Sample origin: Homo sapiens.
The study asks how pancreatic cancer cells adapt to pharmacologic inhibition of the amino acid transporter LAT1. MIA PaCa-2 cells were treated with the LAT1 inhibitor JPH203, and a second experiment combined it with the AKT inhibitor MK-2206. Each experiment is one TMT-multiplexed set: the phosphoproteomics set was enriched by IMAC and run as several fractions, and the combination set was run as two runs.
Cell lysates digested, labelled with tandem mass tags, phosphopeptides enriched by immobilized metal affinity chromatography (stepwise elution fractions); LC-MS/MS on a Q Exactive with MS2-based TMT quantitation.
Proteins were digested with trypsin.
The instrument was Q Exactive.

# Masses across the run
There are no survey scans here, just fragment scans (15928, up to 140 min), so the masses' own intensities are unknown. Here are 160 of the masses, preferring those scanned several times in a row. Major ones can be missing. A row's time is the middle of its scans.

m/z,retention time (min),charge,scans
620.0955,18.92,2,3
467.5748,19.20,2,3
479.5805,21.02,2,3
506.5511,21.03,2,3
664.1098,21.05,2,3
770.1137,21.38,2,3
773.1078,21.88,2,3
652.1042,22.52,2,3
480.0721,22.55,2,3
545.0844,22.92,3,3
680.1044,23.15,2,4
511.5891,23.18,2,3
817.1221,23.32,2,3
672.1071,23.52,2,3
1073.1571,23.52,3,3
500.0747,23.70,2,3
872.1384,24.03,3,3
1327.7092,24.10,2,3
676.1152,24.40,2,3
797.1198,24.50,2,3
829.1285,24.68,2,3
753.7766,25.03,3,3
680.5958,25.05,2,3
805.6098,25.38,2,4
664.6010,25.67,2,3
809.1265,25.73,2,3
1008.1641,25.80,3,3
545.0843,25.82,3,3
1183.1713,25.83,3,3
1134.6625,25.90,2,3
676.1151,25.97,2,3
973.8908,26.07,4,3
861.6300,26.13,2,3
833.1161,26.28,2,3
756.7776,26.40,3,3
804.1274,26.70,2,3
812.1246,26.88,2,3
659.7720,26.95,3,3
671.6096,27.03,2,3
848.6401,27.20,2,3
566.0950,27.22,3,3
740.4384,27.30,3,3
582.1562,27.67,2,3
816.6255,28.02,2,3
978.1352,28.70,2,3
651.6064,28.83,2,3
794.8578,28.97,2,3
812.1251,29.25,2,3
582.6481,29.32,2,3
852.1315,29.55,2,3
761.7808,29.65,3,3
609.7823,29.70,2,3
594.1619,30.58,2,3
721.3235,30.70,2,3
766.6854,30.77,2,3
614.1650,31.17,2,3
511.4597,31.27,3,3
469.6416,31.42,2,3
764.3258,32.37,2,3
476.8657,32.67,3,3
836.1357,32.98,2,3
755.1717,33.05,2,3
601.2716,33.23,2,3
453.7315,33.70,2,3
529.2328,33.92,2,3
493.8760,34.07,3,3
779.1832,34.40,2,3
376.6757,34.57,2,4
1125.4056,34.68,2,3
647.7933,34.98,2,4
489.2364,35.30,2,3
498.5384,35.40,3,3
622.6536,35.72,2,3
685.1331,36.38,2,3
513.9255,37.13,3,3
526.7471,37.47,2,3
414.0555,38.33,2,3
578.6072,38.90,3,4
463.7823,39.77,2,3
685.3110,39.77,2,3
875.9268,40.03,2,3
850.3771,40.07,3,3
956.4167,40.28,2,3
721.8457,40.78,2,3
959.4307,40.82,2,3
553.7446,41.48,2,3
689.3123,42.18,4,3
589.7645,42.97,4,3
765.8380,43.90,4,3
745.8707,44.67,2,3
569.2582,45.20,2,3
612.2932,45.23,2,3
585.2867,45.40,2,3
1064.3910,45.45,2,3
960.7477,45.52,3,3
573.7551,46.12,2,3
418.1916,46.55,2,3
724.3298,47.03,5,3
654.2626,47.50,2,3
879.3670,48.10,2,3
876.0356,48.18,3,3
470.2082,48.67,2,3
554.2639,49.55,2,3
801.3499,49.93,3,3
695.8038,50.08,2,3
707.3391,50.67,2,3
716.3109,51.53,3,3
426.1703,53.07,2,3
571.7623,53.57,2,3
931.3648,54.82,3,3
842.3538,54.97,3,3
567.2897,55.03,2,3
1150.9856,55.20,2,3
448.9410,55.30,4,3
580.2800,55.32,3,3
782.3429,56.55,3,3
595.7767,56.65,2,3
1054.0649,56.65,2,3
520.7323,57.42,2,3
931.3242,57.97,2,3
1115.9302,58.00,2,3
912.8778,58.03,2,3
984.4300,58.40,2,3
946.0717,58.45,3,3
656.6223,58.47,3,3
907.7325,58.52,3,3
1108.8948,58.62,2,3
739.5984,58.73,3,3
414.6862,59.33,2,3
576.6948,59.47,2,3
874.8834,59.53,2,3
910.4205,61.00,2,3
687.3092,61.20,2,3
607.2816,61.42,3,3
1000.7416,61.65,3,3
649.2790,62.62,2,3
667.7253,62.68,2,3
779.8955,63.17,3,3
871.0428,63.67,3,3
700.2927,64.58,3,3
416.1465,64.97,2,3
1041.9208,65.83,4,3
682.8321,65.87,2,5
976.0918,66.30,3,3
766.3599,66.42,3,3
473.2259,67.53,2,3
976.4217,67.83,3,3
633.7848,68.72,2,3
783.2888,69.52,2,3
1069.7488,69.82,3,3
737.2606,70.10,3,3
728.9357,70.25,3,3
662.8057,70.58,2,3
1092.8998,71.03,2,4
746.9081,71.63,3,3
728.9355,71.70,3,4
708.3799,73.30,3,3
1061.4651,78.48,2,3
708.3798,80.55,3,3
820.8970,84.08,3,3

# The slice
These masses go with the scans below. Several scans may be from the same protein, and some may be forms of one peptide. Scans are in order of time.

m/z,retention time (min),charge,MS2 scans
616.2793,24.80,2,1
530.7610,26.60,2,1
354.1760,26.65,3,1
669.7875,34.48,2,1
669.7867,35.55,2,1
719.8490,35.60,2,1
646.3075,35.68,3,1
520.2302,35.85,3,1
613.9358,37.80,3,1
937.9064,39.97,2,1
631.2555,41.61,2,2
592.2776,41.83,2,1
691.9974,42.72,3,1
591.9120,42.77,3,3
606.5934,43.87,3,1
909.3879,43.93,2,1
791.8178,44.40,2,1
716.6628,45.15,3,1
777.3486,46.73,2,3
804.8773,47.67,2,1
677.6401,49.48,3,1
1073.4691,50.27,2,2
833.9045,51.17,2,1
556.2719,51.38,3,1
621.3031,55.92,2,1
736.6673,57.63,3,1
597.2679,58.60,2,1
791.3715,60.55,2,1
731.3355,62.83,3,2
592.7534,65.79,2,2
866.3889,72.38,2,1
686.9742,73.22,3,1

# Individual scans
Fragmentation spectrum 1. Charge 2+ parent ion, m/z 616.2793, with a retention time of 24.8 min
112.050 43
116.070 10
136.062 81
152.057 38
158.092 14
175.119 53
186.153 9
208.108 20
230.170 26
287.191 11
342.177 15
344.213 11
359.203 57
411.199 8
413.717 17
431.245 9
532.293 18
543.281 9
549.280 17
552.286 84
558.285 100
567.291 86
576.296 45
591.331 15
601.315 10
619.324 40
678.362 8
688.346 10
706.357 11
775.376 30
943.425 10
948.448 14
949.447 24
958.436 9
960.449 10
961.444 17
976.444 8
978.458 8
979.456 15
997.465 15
Candidates, best first:
1. [+229.1629]-GGSTSSS[+79.9663]PSR	fairly confident, 95%
From: Delta(14)-sterol reductase LBR (LBR, Q14739)
Ions assigned: 567.291 = prec-H3PO4(2+), 359.203 = y3, 175.119 = y1, 619.324 = b5, 775.376 = b7-H3PO4, 230.170 = tag ion, 532.293 = b4, 342.177 = y3-NH3, 591.331 = a5, 158.092 = y1-NH3, 287.191 = b1, 344.213 = b2, 706.357 = b6, 688.346 = b6-H2O, 601.315 = b5-H2O, 431.245 = b3, 678.362 = a6

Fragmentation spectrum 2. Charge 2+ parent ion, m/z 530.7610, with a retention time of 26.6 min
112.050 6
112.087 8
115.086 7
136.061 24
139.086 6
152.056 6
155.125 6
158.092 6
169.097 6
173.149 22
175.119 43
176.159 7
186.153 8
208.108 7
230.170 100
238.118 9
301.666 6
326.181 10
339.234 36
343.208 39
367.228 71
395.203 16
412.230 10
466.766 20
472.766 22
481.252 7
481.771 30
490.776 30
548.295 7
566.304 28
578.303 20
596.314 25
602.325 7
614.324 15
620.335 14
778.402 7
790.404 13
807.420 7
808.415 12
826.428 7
Candidates, best first:
1. [+229.1629]-HPSS[+79.9663]PAR	confident, 98%
From: Targeting protein for Xklp2 (TPX2, Q9ULW0)
Ions assigned: 230.170 = tag ion, 367.228 = b1, 175.119 = y1, 343.208 = y3, 339.234 = a1, 481.771 = prec-H3PO4(2+), 596.314 = y6-H3PO4, 620.335 = b4-H3PO4, 412.230 = y4-H3PO4, 326.181 = y3-NH3, 112.087 = R-NH3 immonium, 158.092 = y1-NH3

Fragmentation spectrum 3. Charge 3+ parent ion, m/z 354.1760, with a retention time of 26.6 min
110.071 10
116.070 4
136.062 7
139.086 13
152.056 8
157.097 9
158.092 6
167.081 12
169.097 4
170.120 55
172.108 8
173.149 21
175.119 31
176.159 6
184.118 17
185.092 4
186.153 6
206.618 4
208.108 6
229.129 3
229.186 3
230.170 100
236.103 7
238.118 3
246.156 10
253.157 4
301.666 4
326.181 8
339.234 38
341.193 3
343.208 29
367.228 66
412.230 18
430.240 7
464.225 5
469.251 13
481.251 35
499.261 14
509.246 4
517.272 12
Same neutral mass as scan 2, at another charge and at about the same time. Recurring here: scan 2's b1, y1 and y3.
Candidates, best first:
1. [+229.1629]-HPSS[+79.9663]PAR	leaning, 65%
2. [+229.1629]-HPS[+79.9663]SPAR	doubtful, 35%
From: Targeting protein for Xklp2 (TPX2, Q9ULW0)
Ions assigned (first sequence): 230.170 = tag ion, 367.228 = b1, 339.234 = a1, 175.119 = y1, 343.208 = y3, 412.230 = y4-H3PO4, 184.118 = b1(2+), 499.261 = y5-H3PO4, 167.081 = PS-H2O internal, 110.071 = H immonium, 246.156 = y2, 157.097 = PS-CO internal, 172.108 = y3(2+), 326.181 = y3-NH3, 158.092 = y1-NH3, 185.092 = PS internal, 206.618 = y4-H3PO4(2+), 169.097 = PA internal, 229.129 = y2-NH3

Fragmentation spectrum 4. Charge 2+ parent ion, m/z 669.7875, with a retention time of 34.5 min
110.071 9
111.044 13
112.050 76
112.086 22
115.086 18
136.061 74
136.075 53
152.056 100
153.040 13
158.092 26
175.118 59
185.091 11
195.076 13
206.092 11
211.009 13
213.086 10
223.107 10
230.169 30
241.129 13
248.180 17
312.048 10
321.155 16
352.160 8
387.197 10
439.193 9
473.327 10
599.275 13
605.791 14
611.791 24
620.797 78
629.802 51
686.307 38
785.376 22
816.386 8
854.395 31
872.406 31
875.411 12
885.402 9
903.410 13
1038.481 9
Candidates, best first:
1. [+42.0106]-STRS[+79.9663]VSSSSYR	leaning, 80%
2. [+42.0106]-ST[+79.9663]RSVSSSSYR	doubtful, 10%
3. [+42.0106]-S[+79.9663]TRSVSSSSYR	doubtful, 5%
From: Vimentin (VIM, P08670)
Ions assigned (first sequence): 620.797 = prec-H3PO4(2+), 175.118 = y1, 136.075 = Y immonium, 686.307 = y6, 854.395 = y8-H3PO4, 158.092 = y1-NH3, 785.376 = y7, 112.086 = R-NH3 immonium, 321.155 = y2-NH3, 599.275 = y5, 903.410 = b9-H3PO4, 387.197 = b3, 213.086 = b2-H2O, 816.386 = b8-H3PO4

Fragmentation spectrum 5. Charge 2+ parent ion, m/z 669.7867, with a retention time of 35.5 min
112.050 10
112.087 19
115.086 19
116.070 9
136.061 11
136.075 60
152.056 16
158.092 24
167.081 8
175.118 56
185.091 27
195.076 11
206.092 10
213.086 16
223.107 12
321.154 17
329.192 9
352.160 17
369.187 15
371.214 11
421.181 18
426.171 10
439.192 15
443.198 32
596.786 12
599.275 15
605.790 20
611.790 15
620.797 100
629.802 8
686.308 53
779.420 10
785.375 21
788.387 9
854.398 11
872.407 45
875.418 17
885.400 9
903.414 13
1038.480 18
Candidates, best first:
1. [+42.0106]-ST[+79.9663]RSVSSSSYR	leaning, 65%
2. [+42.0106]-S[+79.9663]TRSVSSSSYR	doubtful, 30%
From: Vimentin (VIM, P08670)
Ions assigned (first sequence): 620.797 = prec-H3PO4(2+), 136.075 = Y immonium, 175.118 = y1, 686.308 = y6, 872.407 = y8, 158.092 = y1-NH3, 785.375 = y7, 112.087 = R-NH3 immonium, 321.154 = y2-NH3, 213.086 = b2-H3PO4, 369.187 = b3-H3PO4, 599.275 = y5, 903.414 = b9-H3PO4, 854.398 = y8-H2O

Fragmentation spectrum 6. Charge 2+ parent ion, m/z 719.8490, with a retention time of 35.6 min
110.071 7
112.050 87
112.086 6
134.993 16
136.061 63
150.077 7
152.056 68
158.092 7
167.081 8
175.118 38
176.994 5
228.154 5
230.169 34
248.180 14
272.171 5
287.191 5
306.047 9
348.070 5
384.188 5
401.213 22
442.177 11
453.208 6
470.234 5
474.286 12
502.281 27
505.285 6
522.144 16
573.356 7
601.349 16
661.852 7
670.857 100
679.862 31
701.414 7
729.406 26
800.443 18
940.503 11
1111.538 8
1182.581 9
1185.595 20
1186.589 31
Candidates, best first:
1. [+229.1629]-GSGAVQAAS[+79.9663]PER	confident, 99%
From: Threonylcarbamoyl-AMP synthase (YRDC, Q86U90)
Ions assigned: 670.857 = prec-H3PO4(2+), 175.118 = y1, 230.169 = tag ion, 502.281 = b4, 729.406 = b6, 401.213 = y3, 800.443 = b7, 601.349 = b5, 474.286 = a4, 940.503 = b9-H3PO4, 158.092 = y1-NH3, 573.356 = a5, 701.414 = a6, 112.086 = R-NH3 immonium, 287.191 = b1, 470.234 = y4-H3PO4, 384.188 = y3-NH3

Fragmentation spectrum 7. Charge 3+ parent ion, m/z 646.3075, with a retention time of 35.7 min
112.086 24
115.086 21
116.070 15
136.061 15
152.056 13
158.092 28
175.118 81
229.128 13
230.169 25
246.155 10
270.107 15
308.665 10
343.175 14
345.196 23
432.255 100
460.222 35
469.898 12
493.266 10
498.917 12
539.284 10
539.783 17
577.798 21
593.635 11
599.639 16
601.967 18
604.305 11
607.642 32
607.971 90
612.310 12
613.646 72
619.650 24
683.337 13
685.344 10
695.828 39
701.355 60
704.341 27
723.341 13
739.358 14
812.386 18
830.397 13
Candidates, best first:
1. [+229.1629]-DDRS[+79.9663]PAREPGDVSAR	confident, 99%
From: IQCJ-SCHIP1 readthrough transcript protein (IQCJ-SCHIP1, B3KU38) (or a close relative)
Ions assigned: 432.255 = y4, 175.118 = y1, 613.646 = prec-H3PO4(3+), 701.355 = y7, 460.222 = b2, 158.092 = y1-NH3, 704.341 = b11-H3PO4(2+), 230.169 = tag ion, 112.086 = R-NH3 immonium, 345.196 = b1, 577.798 = y11(2+), 812.386 = y8-H2O, 270.107 = PGD internal, 343.175 = b4-H3PO4(2+), 229.128 = y2-NH3, 830.397 = y8, 612.310 = y12-H3PO4(2+), 604.305 = y6, 685.344 = b4-H3PO4, 308.665 = b3(2+), 246.155 = y2

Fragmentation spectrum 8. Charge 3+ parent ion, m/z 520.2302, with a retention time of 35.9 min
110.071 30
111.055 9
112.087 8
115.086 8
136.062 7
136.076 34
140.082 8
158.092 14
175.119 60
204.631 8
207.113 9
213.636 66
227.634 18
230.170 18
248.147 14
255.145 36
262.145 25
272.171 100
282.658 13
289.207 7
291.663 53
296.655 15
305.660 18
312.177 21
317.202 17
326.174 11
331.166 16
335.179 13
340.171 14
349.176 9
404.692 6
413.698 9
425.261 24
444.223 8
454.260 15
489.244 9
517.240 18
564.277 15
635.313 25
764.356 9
Candidates, best first:
1. [+229.1629]-SHS[+79.9663]SSEAYEPR	fairly confident, 85%
2. [+229.1629]-SHSS[+79.9663]SEAYEPR	doubtful, 10%
From: Protein AHNAK2 (AHNAK2, Q8IVF2)
Ions assigned (first sequence): 272.171 = y2, 175.119 = y1, 255.145 = y2-NH3, 136.076 = Y immonium, 110.071 = H immonium, 262.145 = b3-H3PO4(2+), 635.313 = y5, 227.634 = b2(2+), 230.170 = tag ion, 305.660 = b4-H3PO4(2+), 317.202 = b1, 454.260 = b2, 564.277 = y4, 158.092 = y1-NH3, 764.356 = y6, 413.698 = b6-H3PO4(2+), 349.176 = b5-H3PO4(2+), 112.087 = R-NH3 immonium, 289.207 = a1

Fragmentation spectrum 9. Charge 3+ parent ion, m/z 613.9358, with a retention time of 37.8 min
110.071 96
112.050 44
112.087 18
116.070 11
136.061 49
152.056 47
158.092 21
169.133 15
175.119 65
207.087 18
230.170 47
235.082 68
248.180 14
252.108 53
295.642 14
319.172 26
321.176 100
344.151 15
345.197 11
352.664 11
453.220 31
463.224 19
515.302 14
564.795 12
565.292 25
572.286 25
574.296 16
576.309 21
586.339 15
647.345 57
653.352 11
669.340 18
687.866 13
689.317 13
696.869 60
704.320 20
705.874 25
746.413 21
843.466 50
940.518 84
Candidates, best first:
1. [+229.1629]-DTGS[+79.9663]PPASEGPTDGSR	leaning, 75%
2. [+229.1629]-DT[+79.9663]GSPPASEGPTDGSR	doubtful, 5%
3. [+229.1629]-DTGSPPAS[+79.9663]EGPTDGSR	doubtful, 5%
From: KICSTOR complex protein ITFG2 (ITFG2, Q969R8)
Ions assigned (first sequence): 175.119 = y1, 230.170 = tag ion, 319.172 = y3, 572.286 = b4-H3PO4, 158.092 = y1-NH3, 112.087 = R-NH3 immonium, 669.340 = b5-H3PO4, 689.317 = y7, 345.197 = b1

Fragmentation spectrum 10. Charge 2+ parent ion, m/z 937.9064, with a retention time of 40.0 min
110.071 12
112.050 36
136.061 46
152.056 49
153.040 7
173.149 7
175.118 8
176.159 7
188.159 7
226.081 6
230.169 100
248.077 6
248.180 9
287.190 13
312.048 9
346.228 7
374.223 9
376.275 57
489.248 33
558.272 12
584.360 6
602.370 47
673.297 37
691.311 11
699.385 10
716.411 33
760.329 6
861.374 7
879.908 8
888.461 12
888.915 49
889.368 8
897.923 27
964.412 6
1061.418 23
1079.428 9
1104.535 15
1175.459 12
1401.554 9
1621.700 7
Candidates, best first:
1. [+229.1629]-GSDS[+79.9663]DSEGDNPEK[+229.1629]	fairly confident, 95%
From: Vacuolar protein sorting-associated protein 4A (VPS4A, Q9UN37)
Ions assigned: 230.169 = tag ion, 376.275 = y1, 888.915 = prec-H3PO4(2+), 602.370 = y3, 673.297 = b5-H3PO4, 489.248 = b3, 716.411 = y4, 1061.418 = b9-H3PO4, 1104.535 = y8, 287.190 = b1, 888.461 = y6, 558.272 = b4-H3PO4, 1175.459 = b10-H3PO4, 699.385 = y4-NH3, 374.223 = b2, 1401.554 = b12-H3PO4, 889.368 = b7-H3PO4, 346.228 = a2, 760.329 = b6-H3PO4, 584.360 = y3-H2O

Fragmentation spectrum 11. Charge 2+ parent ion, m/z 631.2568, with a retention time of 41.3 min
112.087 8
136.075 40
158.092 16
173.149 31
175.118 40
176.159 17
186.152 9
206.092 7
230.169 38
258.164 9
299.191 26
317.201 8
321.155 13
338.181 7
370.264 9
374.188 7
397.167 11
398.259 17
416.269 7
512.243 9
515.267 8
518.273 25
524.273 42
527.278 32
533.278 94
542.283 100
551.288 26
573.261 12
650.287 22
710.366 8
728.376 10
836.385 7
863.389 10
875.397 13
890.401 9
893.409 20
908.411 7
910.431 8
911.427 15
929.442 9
Candidates, best first:
1. [+229.1629]-SVS[+79.9663]S[+79.9663]SSYR	tentative, 40%
2. [+229.1629]-S[+79.9663]VSS[+79.9663]SSYR	doubtful, 25%
3. [+229.1629]-S[+79.9663]VS[+79.9663]SSSYR	doubtful, 25%
From: Vimentin (VIM, P08670)
Ions assigned (first sequence): 175.118 = y1, 136.075 = Y immonium, 230.169 = tag ion, 398.259 = b2-H2O, 158.092 = y1-NH3, 321.155 = y2-NH3, 512.243 = y4, 317.201 = b1, 112.087 = R-NH3 immonium, 416.269 = b2, 338.181 = y2

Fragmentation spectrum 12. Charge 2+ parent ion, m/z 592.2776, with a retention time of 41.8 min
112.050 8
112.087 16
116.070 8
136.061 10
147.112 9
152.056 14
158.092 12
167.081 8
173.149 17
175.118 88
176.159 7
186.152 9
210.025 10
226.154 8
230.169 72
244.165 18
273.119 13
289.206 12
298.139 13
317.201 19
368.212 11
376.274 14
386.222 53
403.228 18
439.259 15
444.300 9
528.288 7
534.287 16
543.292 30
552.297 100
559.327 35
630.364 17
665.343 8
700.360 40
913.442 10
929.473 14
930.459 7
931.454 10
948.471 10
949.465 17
Candidates, best first: not identified

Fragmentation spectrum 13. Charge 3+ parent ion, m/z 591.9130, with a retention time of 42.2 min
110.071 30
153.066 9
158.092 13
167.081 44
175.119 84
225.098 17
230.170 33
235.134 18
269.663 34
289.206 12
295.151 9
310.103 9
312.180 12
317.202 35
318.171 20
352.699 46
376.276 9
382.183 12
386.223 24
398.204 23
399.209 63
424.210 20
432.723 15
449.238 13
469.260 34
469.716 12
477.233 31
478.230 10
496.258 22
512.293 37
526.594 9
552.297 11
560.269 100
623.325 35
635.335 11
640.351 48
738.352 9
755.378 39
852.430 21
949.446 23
Candidates, best first:
1. [+229.1629]-SC[+57.0215]T[+79.9663]PS[+79.9663]PDQISHR	confident, 99%
From: Zinc finger CCCH-type antiviral protein 1 (ZC3HAV1, Q7Z2W4)
Ions assigned: 560.269 = b3-H3PO4, 175.119 = y1, 399.209 = y3, 640.351 = y5, 755.378 = y6, 512.293 = y4, 623.325 = y5-NH3, 317.202 = b1, 230.170 = tag ion, 477.233 = b2, 110.071 = H immonium, 852.430 = y7, 225.098 = SH internal, 449.238 = a2, 158.092 = y1-NH3, 382.183 = y3-NH3, 289.206 = a1, 312.180 = y2, 738.352 = y6-NH3, 295.151 = y2-NH3

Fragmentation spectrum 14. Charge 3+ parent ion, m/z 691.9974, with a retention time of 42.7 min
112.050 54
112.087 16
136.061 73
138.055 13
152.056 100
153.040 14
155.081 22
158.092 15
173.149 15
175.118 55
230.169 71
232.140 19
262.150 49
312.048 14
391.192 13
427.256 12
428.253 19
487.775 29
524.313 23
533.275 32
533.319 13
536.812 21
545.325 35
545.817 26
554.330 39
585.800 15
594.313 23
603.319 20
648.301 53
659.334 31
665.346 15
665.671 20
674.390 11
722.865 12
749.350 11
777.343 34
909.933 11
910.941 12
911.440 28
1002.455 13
Candidates, best first:
1. [+229.1629]-TSDDEVGS[+79.9663]PK[+229.1629]EESR	confident, 99%
From: Aftiphilin (AFTPH, Q6ULP2)
Ions assigned: 230.169 = tag ion, 175.118 = y1, 648.301 = b4, 262.150 = y2, 777.343 = b5, 533.275 = b3, 659.334 = prec-H3PO4(3+), 487.775 = y6(2+), 112.087 = R-NH3 immonium, 158.092 = y1-NH3, 391.192 = y3, 1002.455 = b8-H3PO4, 749.350 = a5

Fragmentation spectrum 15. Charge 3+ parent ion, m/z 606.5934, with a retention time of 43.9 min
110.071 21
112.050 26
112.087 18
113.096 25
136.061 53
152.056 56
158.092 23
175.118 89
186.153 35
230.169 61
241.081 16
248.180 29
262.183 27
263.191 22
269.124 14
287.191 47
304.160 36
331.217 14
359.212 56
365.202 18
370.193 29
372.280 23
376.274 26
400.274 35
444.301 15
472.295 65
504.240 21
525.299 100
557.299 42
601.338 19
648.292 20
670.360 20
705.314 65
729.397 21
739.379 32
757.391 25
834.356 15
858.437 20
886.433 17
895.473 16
Candidates, best first:
1. [+229.1629]-ELES[+79.9663]SEEGGSAEER	leaning, 65%
2. [+229.1629]-ELESS[+79.9663]EEGGSAEER	doubtful, 35%
From: Protein Njmu-R1 (C17orf75, Q9HAS0)
Ions assigned (first sequence): 175.118 = y1, 705.314 = y7, 472.295 = b2, 230.169 = tag ion, 359.212 = b1, 304.160 = y2, 757.391 = b5-H3PO4, 158.092 = y1-NH3, 504.240 = y4, 648.292 = y6, 670.360 = b4-H3PO4, 601.338 = b3, 112.087 = R-NH3 immonium, 886.433 = b6-H3PO4, 444.301 = a2, 834.356 = y8, 331.217 = a1

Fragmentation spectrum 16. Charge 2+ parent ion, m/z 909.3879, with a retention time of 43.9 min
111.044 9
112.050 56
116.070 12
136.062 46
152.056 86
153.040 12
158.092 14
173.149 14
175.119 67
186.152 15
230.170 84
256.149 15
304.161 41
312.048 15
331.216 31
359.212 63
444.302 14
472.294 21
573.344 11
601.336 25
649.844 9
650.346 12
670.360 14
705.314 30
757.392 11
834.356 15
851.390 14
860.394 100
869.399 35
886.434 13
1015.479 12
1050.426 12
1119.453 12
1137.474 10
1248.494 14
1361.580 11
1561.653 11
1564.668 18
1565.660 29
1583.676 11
Candidates, best first:
1. [+229.1629]-ELES[+79.9663]SEEGGSAEER	fairly confident, 90%
2. [+229.1629]-ELESS[+79.9663]EEGGSAEER	doubtful, 5%
From: Protein Njmu-R1 (C17orf75, Q9HAS0)
Ions assigned (first sequence): 860.394 = prec-H3PO4(2+), 230.170 = tag ion, 175.119 = y1, 359.212 = b1, 304.161 = y2, 331.216 = a1, 705.314 = y7, 601.336 = b3, 472.294 = b2, 834.356 = y8, 670.360 = b4-H3PO4, 1248.494 = y12-H3PO4, 444.302 = a2, 158.092 = y1-NH3, 886.434 = b6-H3PO4, 1119.453 = y11-H3PO4, 1015.479 = b7-H3PO4, 1050.426 = y10, 757.392 = b5-H3PO4, 573.344 = a3, 1361.580 = y13-H3PO4

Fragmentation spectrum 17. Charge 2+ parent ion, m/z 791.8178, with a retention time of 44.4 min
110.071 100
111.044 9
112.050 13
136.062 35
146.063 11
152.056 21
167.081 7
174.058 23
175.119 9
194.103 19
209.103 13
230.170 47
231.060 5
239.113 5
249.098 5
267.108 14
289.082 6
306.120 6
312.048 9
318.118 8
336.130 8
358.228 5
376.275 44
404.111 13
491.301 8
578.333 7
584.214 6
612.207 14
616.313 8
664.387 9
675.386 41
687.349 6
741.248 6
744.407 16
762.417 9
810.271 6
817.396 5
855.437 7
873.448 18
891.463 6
Candidates, best first:
1. [+42.0106]-MDDAHES[+79.9663]PSDK[+229.1629]	confident, 99%
From: Transcription initiation factor TFIID subunit 11 (TAF11, Q15544)
Ions assigned: 110.071 = H immonium, 230.170 = tag ion, 376.275 = y1, 675.386 = y4, 174.058 = b1, 873.448 = y6-H3PO4, 744.407 = y5-H3PO4, 267.108 = HE internal, 612.207 = b5, 404.111 = b3, 209.103 = AH internal, 146.063 = a1, 491.301 = y2, 578.333 = y3, 584.214 = a5, 289.082 = b2, 741.248 = b6, 810.271 = b7-H3PO4, 239.113 = HE-CO internal, 249.098 = HE-H2O internal, 231.060 = DD internal

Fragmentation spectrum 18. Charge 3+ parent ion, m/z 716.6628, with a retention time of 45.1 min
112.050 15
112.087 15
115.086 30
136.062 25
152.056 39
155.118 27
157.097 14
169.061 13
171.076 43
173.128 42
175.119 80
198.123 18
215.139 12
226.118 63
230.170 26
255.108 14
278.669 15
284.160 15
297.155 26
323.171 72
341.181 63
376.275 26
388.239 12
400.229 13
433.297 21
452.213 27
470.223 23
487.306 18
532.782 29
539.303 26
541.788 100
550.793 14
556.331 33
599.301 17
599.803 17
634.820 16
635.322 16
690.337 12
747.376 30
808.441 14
Candidates, best first:
1. [+229.1629]-TGPAPAT[+79.9663]AGFYEY[+79.9663]GK[+229.1629]	tentative, 40%
2. [+229.1629]-TGPAPATAGFY[+79.9663]EY[+79.9663]GK[+229.1629]	doubtful, 35%
3. [+229.1629]-TGPAPAT[+79.9663]AGFY[+79.9663]EYGK[+229.1629]	doubtful, 15%
From: RNA-binding protein 20 (RBM20, Q5T481)
Ions assigned (first sequence): 556.331 = b4, 376.275 = y1, 230.170 = tag ion, 433.297 = y2, 388.239 = b2

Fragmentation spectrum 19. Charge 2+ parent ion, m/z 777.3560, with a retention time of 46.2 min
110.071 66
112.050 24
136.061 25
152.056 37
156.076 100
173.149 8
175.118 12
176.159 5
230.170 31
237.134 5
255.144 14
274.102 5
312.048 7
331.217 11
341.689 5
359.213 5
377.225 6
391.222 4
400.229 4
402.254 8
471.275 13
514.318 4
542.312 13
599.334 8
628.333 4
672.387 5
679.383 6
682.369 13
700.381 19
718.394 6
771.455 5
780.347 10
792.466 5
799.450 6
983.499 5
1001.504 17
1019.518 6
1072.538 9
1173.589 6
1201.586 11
Candidates, best first:
1. [+229.1629]-TAS[+79.9663]AGTVSDAEVH	confident, 99%
From: Ras-associated and pleckstrin homology domains-containing protein 1 (RAPH1, Q70E73)
Ions assigned: 156.076 = y1, 110.071 = H immonium, 230.170 = tag ion, 700.381 = b6-H3PO4, 1001.504 = b9-H3PO4, 255.144 = y2, 542.312 = b4-H3PO4, 471.275 = b3-H3PO4, 1201.586 = b11-H3PO4, 331.217 = b1, 780.347 = b6-H2O, 1072.538 = b10-H3PO4, 402.254 = b2, 599.334 = b5-H3PO4, 799.450 = b7-H3PO4, 237.134 = y2-H2O, 274.102 = SDA internal

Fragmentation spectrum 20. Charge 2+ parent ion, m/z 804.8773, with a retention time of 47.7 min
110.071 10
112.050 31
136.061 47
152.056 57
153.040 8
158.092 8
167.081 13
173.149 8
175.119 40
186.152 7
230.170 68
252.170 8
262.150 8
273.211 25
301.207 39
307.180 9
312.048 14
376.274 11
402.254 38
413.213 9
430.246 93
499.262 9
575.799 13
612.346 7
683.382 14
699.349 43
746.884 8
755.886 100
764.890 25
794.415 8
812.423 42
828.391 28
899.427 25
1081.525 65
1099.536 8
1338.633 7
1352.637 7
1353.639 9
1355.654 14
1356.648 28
Candidates, best first:
1. [+229.1629]-AEPGDEALS[+79.9663]PASR	fairly confident, 95%
From: 3'-5' exoribonuclease HELZ2 (HELZ2, Q9BYK8)
Ions assigned: 755.886 = prec-H3PO4(2+), 430.246 = b2, 230.170 = tag ion, 1081.525 = b9-H3PO4, 699.349 = b5, 812.423 = y8-H3PO4, 175.119 = y1, 301.207 = b1, 402.254 = a2, 828.391 = b6, 273.211 = a1, 899.427 = b7, 683.382 = y7-H3PO4, 413.213 = y4-NH3, 499.262 = y5-H3PO4, 262.150 = y2, 158.092 = y1-NH3, 612.346 = y6-H3PO4

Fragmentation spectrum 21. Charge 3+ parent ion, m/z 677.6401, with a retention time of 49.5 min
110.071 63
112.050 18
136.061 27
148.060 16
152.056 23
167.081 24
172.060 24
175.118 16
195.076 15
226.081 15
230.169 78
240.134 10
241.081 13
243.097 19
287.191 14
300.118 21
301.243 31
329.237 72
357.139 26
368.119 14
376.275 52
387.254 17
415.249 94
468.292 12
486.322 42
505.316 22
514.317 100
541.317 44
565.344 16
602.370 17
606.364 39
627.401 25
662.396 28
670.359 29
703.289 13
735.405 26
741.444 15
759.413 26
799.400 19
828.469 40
Candidates, best first:
1. [+229.1629]-GQVINET[+79.9663]SQHHDDLE	doubtful, 35%
2. [+229.1629]-GQVINETS[+79.9663]QHHDDLE	doubtful, 30%
From: Vimentin (VIM, P08670), if the peptide is right
Ions assigned (first sequence): 514.317 = b3, 415.249 = b2, 230.169 = tag ion, 110.071 = H immonium, 486.322 = a3, 627.401 = b4, 387.254 = a2, 148.060 = y1, 741.444 = b5, 368.119 = HDD internal, 287.191 = b1

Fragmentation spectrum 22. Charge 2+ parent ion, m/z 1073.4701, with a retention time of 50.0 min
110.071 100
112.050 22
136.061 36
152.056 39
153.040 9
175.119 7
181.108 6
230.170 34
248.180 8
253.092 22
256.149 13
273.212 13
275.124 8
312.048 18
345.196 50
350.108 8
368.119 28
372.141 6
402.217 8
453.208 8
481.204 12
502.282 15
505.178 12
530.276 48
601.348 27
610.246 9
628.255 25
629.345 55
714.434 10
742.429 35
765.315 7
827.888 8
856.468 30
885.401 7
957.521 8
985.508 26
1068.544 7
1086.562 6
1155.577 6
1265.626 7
Candidates, best first:
1. [+229.1629]-DGQVINETS[+79.9663]QHHDDLE	fairly confident, 90%
2. [+229.1629]-DGQVINET[+79.9663]SQHHDDLE	doubtful, 10%
From: Vimentin (VIM, P08670)
Ions assigned (first sequence): 110.071 = H immonium, 629.345 = b4, 345.196 = b1, 530.276 = b3, 742.429 = b5, 230.170 = tag ion, 856.468 = b6, 368.119 = HDD internal, 601.348 = a4, 985.508 = b7, 628.255 = y5, 253.092 = HD internal, 502.282 = a3, 481.204 = HDDL internal, 505.178 = HHDD internal, 714.434 = a5, 610.246 = y5-H2O, 275.124 = HH internal, 402.217 = b2, 957.521 = a7, 1068.544 = b8-H2O, 765.315 = y6, 1086.562 = b8, 1155.577 = b9-H3PO4

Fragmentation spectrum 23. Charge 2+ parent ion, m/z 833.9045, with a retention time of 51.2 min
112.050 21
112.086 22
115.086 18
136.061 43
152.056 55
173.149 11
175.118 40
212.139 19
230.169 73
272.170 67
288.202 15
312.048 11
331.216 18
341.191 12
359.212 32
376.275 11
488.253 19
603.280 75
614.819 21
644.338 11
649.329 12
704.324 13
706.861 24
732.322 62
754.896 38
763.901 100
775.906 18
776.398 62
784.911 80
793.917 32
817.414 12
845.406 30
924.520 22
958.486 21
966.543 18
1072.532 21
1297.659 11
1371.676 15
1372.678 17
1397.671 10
Candidates, best first:
1. [+229.1629]-EEDEILNRS[+79.9663]PR	confident, 99%
From: Calnexin (CANX, P27824)
Ions assigned: 784.911 = prec-H3PO4(2+), 603.280 = b3, 230.169 = tag ion, 272.170 = y2, 732.322 = b4, 175.118 = y1, 359.212 = b1, 845.406 = b5, 112.086 = R-NH3 immonium, 1072.532 = b7, 614.819 = b8(2+), 958.486 = b6, 488.253 = b2, 966.543 = y8-H3PO4, 331.216 = a1, 704.324 = a4, 817.414 = a5, 341.191 = y3-H3PO4, 649.329 = b9-H3PO4(2+), 1297.659 = b9-H3PO4

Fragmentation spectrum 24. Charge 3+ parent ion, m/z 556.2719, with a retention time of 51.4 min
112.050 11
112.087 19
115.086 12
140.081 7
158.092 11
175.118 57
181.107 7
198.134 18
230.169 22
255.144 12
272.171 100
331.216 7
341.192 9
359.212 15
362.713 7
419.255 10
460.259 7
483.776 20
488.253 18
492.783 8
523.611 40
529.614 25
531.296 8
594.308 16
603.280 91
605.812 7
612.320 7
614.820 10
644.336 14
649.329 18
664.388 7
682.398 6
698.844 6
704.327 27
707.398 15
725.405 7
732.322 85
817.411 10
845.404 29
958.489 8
The same neutral mass as scan 23, at another charge and at about the same time. Shared peaks include that scan's b2, b3, b4, b5, b6, b8(2+), y1 and y2.
Candidates, best first:
1. [+229.1629]-EEDEILNRS[+79.9663]PR	confident, 99%
From: Calnexin (CANX, P27824)
Ions assigned: 272.171 = y2, 603.280 = b3, 732.322 = b4, 175.118 = y1, 523.611 = prec-H3PO4(3+), 845.404 = b5, 704.327 = a4, 230.169 = tag ion, 483.776 = y8-H3PO4(2+), 112.087 = R-NH3 immonium, 649.329 = b9-H3PO4(2+), 488.253 = b2, 359.212 = b1, 255.144 = y2-NH3, 158.092 = y1-NH3, 614.820 = b8(2+), 419.255 = y7-H3PO4(2+), 817.411 = a5, 341.192 = y3-H3PO4, 958.489 = b6, 460.259 = a2, 362.713 = y6-H3PO4(2+), 331.216 = a1, 605.812 = b8-H2O(2+)

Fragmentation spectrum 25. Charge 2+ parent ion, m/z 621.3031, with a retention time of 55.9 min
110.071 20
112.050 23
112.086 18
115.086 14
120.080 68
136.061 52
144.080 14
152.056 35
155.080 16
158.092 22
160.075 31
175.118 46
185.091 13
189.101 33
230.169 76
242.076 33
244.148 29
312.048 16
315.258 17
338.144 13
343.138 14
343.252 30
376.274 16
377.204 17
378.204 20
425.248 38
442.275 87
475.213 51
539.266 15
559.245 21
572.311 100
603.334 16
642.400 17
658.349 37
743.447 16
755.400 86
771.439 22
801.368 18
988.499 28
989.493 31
Candidates, best first:
1. [+229.1629]-LLEGEES[+79.9663]R	confident, 99%
From: Vimentin (VIM, P08670) (or a close relative)
Ions assigned: 572.311 = prec-H3PO4(2+), 230.169 = tag ion, 175.118 = y1, 343.252 = b1, 771.439 = b5, 158.092 = y1-NH3, 559.245 = y5-H3PO4, 112.086 = R-NH3 immonium, 801.368 = y7-H3PO4, 642.400 = b4, 315.258 = a1, 743.447 = a5

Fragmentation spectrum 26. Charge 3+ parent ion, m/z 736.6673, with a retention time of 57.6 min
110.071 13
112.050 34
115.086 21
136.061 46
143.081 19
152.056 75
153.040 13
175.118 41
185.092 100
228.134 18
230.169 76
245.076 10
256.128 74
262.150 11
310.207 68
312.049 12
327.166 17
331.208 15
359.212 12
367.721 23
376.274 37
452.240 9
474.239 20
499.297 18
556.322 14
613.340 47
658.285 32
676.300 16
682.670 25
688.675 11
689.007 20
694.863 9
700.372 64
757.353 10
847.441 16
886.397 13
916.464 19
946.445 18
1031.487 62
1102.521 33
Candidates, best first:
1. [+229.1629]-EDS[+79.9663]DVEM[+15.9949]VEDDSRK[+229.1629]	confident, 99%
From: DNA mismatch repair protein Mlh1 (MLH1, P40692)
Ions assigned: 230.169 = tag ion, 310.207 = y3(2+), 376.274 = y1, 658.285 = b4-H3PO4, 367.721 = y4(2+), 474.239 = b2, 886.397 = b6-H3PO4, 359.212 = b1, 757.353 = b5-H3PO4

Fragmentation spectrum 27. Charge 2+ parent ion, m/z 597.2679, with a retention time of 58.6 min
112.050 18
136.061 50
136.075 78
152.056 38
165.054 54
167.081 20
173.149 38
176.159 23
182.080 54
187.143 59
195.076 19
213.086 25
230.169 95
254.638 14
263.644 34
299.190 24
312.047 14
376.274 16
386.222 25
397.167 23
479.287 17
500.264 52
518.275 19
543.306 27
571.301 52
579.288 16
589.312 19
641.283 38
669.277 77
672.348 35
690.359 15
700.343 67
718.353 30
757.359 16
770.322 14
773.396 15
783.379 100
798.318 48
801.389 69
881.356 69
Candidates, best first:
1. [+229.1629]-S[+79.9663]SNAETLY	fairly confident, 85%
2. [+229.1629]-SS[+79.9663]NAETLY	doubtful, 15%
From: Proteasome activator complex subunit 3 (PSME3, P61289)
Ions assigned (first sequence): 230.169 = tag ion, 136.075 = Y immonium, 669.277 = b4, 801.389 = b6-H3PO4, 881.356 = b6-H2O, 700.343 = b5-H3PO4, 182.080 = y1, 571.301 = b4-H3PO4, 500.264 = b3-H3PO4, 798.318 = b5, 641.283 = a4, 386.222 = b2-H3PO4, 397.167 = b1

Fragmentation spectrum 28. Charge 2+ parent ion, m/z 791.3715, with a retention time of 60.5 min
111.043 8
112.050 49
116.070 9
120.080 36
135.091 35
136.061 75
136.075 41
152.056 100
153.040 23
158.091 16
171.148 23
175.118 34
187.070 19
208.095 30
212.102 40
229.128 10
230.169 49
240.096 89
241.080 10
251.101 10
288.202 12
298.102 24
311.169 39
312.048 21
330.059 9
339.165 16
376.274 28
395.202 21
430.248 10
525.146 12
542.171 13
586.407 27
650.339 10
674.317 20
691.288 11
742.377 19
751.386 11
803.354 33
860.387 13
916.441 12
Candidates, best first:
1. [+229.1629]-AEEDEILNRS[+79.9663]P	leaning, 80%
From: Calnexin (CANX, P27824), if the peptide is right
Ions assigned: 230.169 = tag ion, 803.354 = b5, 674.317 = b4, 742.377 = prec-H3PO4(2+), 916.441 = b6, 650.339 = b9(2+), 430.248 = b2, 116.070 = y1

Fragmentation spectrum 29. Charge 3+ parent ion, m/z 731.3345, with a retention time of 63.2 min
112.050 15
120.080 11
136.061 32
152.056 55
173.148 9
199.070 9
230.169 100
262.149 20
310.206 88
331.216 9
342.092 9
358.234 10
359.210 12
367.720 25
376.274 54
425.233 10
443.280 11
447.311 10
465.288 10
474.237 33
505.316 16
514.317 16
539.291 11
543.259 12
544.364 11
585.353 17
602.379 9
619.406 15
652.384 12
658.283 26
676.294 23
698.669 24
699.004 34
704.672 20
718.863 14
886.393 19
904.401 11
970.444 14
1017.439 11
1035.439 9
Relative to scan 26, the neutral mass is about 16.00 Da lighter. Shared peaks include that scan's b1, b2, y1, y3(2+) and y4(2+).
Candidates, best first:
1. [+229.1629]-EDS[+79.9663]DVEMVEDDSRK[+229.1629]	confident, 99%
From: DNA mismatch repair protein Mlh1 (MLH1, P40692)
Ions assigned: 230.169 = tag ion, 310.206 = y3(2+), 376.274 = y1, 699.004 = prec-H3PO4(3+) isotope, 474.237 = b2, 658.283 = b4-H3PO4, 367.720 = y4(2+), 698.669 = prec-H3PO4(3+), 886.393 = b6-H3PO4, 619.406 = y3, 718.863 = y10(2+), 543.259 = b3-H3PO4, 359.210 = b1, 539.291 = y7(2+), 1017.439 = b7-H3PO4, 425.233 = y5(2+), 602.379 = y3-NH3, 331.216 = a1

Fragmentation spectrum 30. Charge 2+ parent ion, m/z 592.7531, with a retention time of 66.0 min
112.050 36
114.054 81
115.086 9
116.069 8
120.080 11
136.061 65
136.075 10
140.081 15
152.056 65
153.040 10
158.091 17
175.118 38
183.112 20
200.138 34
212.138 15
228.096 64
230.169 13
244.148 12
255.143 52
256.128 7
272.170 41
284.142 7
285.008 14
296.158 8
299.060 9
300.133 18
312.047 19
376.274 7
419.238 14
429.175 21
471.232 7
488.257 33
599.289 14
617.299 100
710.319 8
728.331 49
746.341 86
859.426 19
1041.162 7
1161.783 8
Candidates, best first:
1. [+42.0106]-ANLEES[+79.9663]FPR	confident, 99%
From: Protein RRP5 homolog (PDCD11, Q14690)
Ions assigned: 617.299 = y5-H3PO4, 746.341 = y6-H3PO4, 114.054 = b1, 228.096 = b2, 255.143 = y2-NH3, 272.170 = y2, 175.118 = y1, 488.257 = y4-H3PO4, 859.426 = y7-H3PO4, 158.091 = y1-NH3, 419.238 = y3, 120.080 = F immonium

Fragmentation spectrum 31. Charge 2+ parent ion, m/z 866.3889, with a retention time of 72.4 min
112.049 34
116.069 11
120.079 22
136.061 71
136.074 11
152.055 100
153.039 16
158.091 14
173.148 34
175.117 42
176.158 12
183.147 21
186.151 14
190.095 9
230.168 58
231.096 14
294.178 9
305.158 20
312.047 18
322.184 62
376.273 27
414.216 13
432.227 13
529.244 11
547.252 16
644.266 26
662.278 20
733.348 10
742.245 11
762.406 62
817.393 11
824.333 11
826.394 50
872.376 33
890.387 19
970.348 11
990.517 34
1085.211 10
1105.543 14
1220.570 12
Candidates, best first:
1. [+229.1629]-S[+79.9663]DDDVEPITEFR	confident, 99%
From: Methylosome subunit pICln (CLNS1A, P54105)
Ions assigned: 322.184 = y2, 762.406 = y6, 230.168 = tag ion, 175.117 = y1, 990.517 = y8, 872.376 = b6-H3PO4, 644.266 = b4-H3PO4, 120.079 = F immonium, 305.158 = y2-NH3, 158.091 = y1-NH3, 1105.543 = y9, 414.216 = b2-H3PO4, 1220.570 = y10, 970.348 = b6, 817.393 = prec-H3PO4(2+), 742.245 = b4, 529.244 = b3-H3PO4

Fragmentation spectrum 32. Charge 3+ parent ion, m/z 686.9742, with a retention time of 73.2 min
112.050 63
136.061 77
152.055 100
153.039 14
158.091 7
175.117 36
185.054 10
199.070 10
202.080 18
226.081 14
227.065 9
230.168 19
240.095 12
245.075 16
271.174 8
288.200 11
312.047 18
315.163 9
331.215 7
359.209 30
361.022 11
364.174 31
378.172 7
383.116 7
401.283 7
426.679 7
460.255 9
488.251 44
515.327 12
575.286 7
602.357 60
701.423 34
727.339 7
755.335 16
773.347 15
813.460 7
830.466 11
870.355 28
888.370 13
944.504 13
Candidates, best first:
1. [+229.1629]-EESS[+79.9663]EDENEVSNILR	fairly confident, 95%
2. [+229.1629]-EES[+79.9663]SEDENEVSNILR	doubtful, 5%
From: OTU domain-containing protein 4 (OTUD4, Q01804)
Ions assigned (first sequence): 602.357 = y5, 488.251 = b2, 175.117 = y1, 701.423 = y6, 359.209 = b1, 230.168 = tag ion, 773.347 = b5-H3PO4, 888.370 = b6-H3PO4, 944.504 = y8, 515.327 = y4, 830.466 = y7, 288.200 = y2, 460.255 = a2, 315.163 = SNI internal, 271.174 = y2-NH3, 331.215 = a1, 575.286 = b3, 401.283 = y3, 158.091 = y1-NH3

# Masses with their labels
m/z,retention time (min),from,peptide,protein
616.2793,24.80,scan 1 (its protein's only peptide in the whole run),[+229.1629]-GGSTSSS[+79.9663]PSR,LBR (rests on one peptide)
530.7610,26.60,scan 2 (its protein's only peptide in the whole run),[+229.1629]-HPSS[+79.9663]PAR,TPX2 (rests on one peptide)
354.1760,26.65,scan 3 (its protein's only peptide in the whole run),[+229.1629]-HPSS[+79.9663]PAR (site uncertain),TPX2 (rests on one peptide)
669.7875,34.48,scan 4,[+42.0106]-STRS[+79.9663]VSSSSYR (site uncertain),VIM
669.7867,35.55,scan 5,[+42.0106]-ST[+79.9663]RSVSSSSYR (site uncertain),VIM
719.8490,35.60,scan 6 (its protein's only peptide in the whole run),[+229.1629]-GSGAVQAAS[+79.9663]PER,YRDC (rests on one peptide)
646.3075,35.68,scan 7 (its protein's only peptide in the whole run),[+229.1629]-DDRS[+79.9663]PAREPGDVSAR,IQCJ-SCHIP1 (or a close relative) (rests on one peptide)
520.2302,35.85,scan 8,[+229.1629]-SHS[+79.9663]SSEAYEPR (site uncertain),AHNAK2
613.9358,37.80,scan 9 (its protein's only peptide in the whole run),[+229.1629]-DTGS[+79.9663]PPASEGPTDGSR (site uncertain),ITFG2 (rests on one peptide)
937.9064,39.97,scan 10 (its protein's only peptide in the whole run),[+229.1629]-GSDS[+79.9663]DSEGDNPEK[+229.1629],VPS4A (rests on one peptide)
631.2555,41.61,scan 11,[+229.1629]-SVS[+79.9663]S[+79.9663]SSYR (site uncertain),VIM
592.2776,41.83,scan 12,unlabelled,-
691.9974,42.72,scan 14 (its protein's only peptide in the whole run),[+229.1629]-TSDDEVGS[+79.9663]PK[+229.1629]EESR,AFTPH (rests on one peptide)
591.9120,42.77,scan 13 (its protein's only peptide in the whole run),[+229.1629]-SC[+57.0215]T[+79.9663]PS[+79.9663]PDQISHR,ZC3HAV1 (rests on one peptide)
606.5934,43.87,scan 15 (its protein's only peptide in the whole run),[+229.1629]-ELES[+79.9663]SEEGGSAEER (site uncertain),C17orf75 (rests on one peptide)
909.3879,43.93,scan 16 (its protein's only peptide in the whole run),[+229.1629]-ELES[+79.9663]SEEGGSAEER (site uncertain),C17orf75 (rests on one peptide)
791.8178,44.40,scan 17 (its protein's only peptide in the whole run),[+42.0106]-MDDAHES[+79.9663]PSDK[+229.1629],TAF11 (rests on one peptide)
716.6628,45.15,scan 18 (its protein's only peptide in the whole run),[+229.1629]-TGPAPAT[+79.9663]AGFYEY[+79.9663]GK[+229.1629] (site uncertain),RBM20 (rests on one peptide)
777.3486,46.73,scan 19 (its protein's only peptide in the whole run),[+229.1629]-TAS[+79.9663]AGTVSDAEVH,RAPH1 (rests on one peptide)
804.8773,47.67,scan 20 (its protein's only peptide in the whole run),[+229.1629]-AEPGDEALS[+79.9663]PASR,HELZ2 (rests on one peptide)
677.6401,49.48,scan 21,[+229.1629]-GQVINET[+79.9663]SQHHDDLE (only a guess),"VIM, if the peptide is right"
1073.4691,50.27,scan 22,[+229.1629]-DGQVINETS[+79.9663]QHHDDLE (site uncertain),VIM
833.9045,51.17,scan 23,[+229.1629]-EEDEILNRS[+79.9663]PR,CANX
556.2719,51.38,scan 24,[+229.1629]-EEDEILNRS[+79.9663]PR,CANX
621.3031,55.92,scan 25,[+229.1629]-LLEGEES[+79.9663]R,VIM (or a close relative)
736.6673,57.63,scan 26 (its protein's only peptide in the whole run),[+229.1629]-EDS[+79.9663]DVEM[+15.9949]VEDDSRK[+229.1629],MLH1 (rests on one peptide)
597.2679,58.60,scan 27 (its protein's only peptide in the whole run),[+229.1629]-S[+79.9663]SNAETLY (site uncertain),PSME3 (rests on one peptide)
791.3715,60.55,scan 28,[+229.1629]-AEEDEILNRS[+79.9663]P (uncertain),"CANX, if the peptide is right"
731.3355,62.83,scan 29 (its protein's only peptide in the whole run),[+229.1629]-EDS[+79.9663]DVEMVEDDSRK[+229.1629],MLH1 (rests on one peptide)
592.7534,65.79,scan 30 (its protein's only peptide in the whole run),[+42.0106]-ANLEES[+79.9663]FPR,PDCD11 (rests on one peptide)
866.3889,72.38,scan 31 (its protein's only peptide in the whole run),[+229.1629]-S[+79.9663]DDDVEPITEFR,CLNS1A (rests on one peptide)
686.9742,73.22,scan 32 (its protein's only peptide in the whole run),[+229.1629]-EESS[+79.9663]EDENEVSNILR (site uncertain),OTUD4 (rests on one peptide)

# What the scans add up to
- Scans 4, 5, 11, 22 and 25: 4 peptides of Vimentin (VIM, P08670). These scans cover residues 2-12, 403-410 and 451-466 of its 466 residues. 1 of the peptides could also come from a close relative. Scan 21 may belong here too.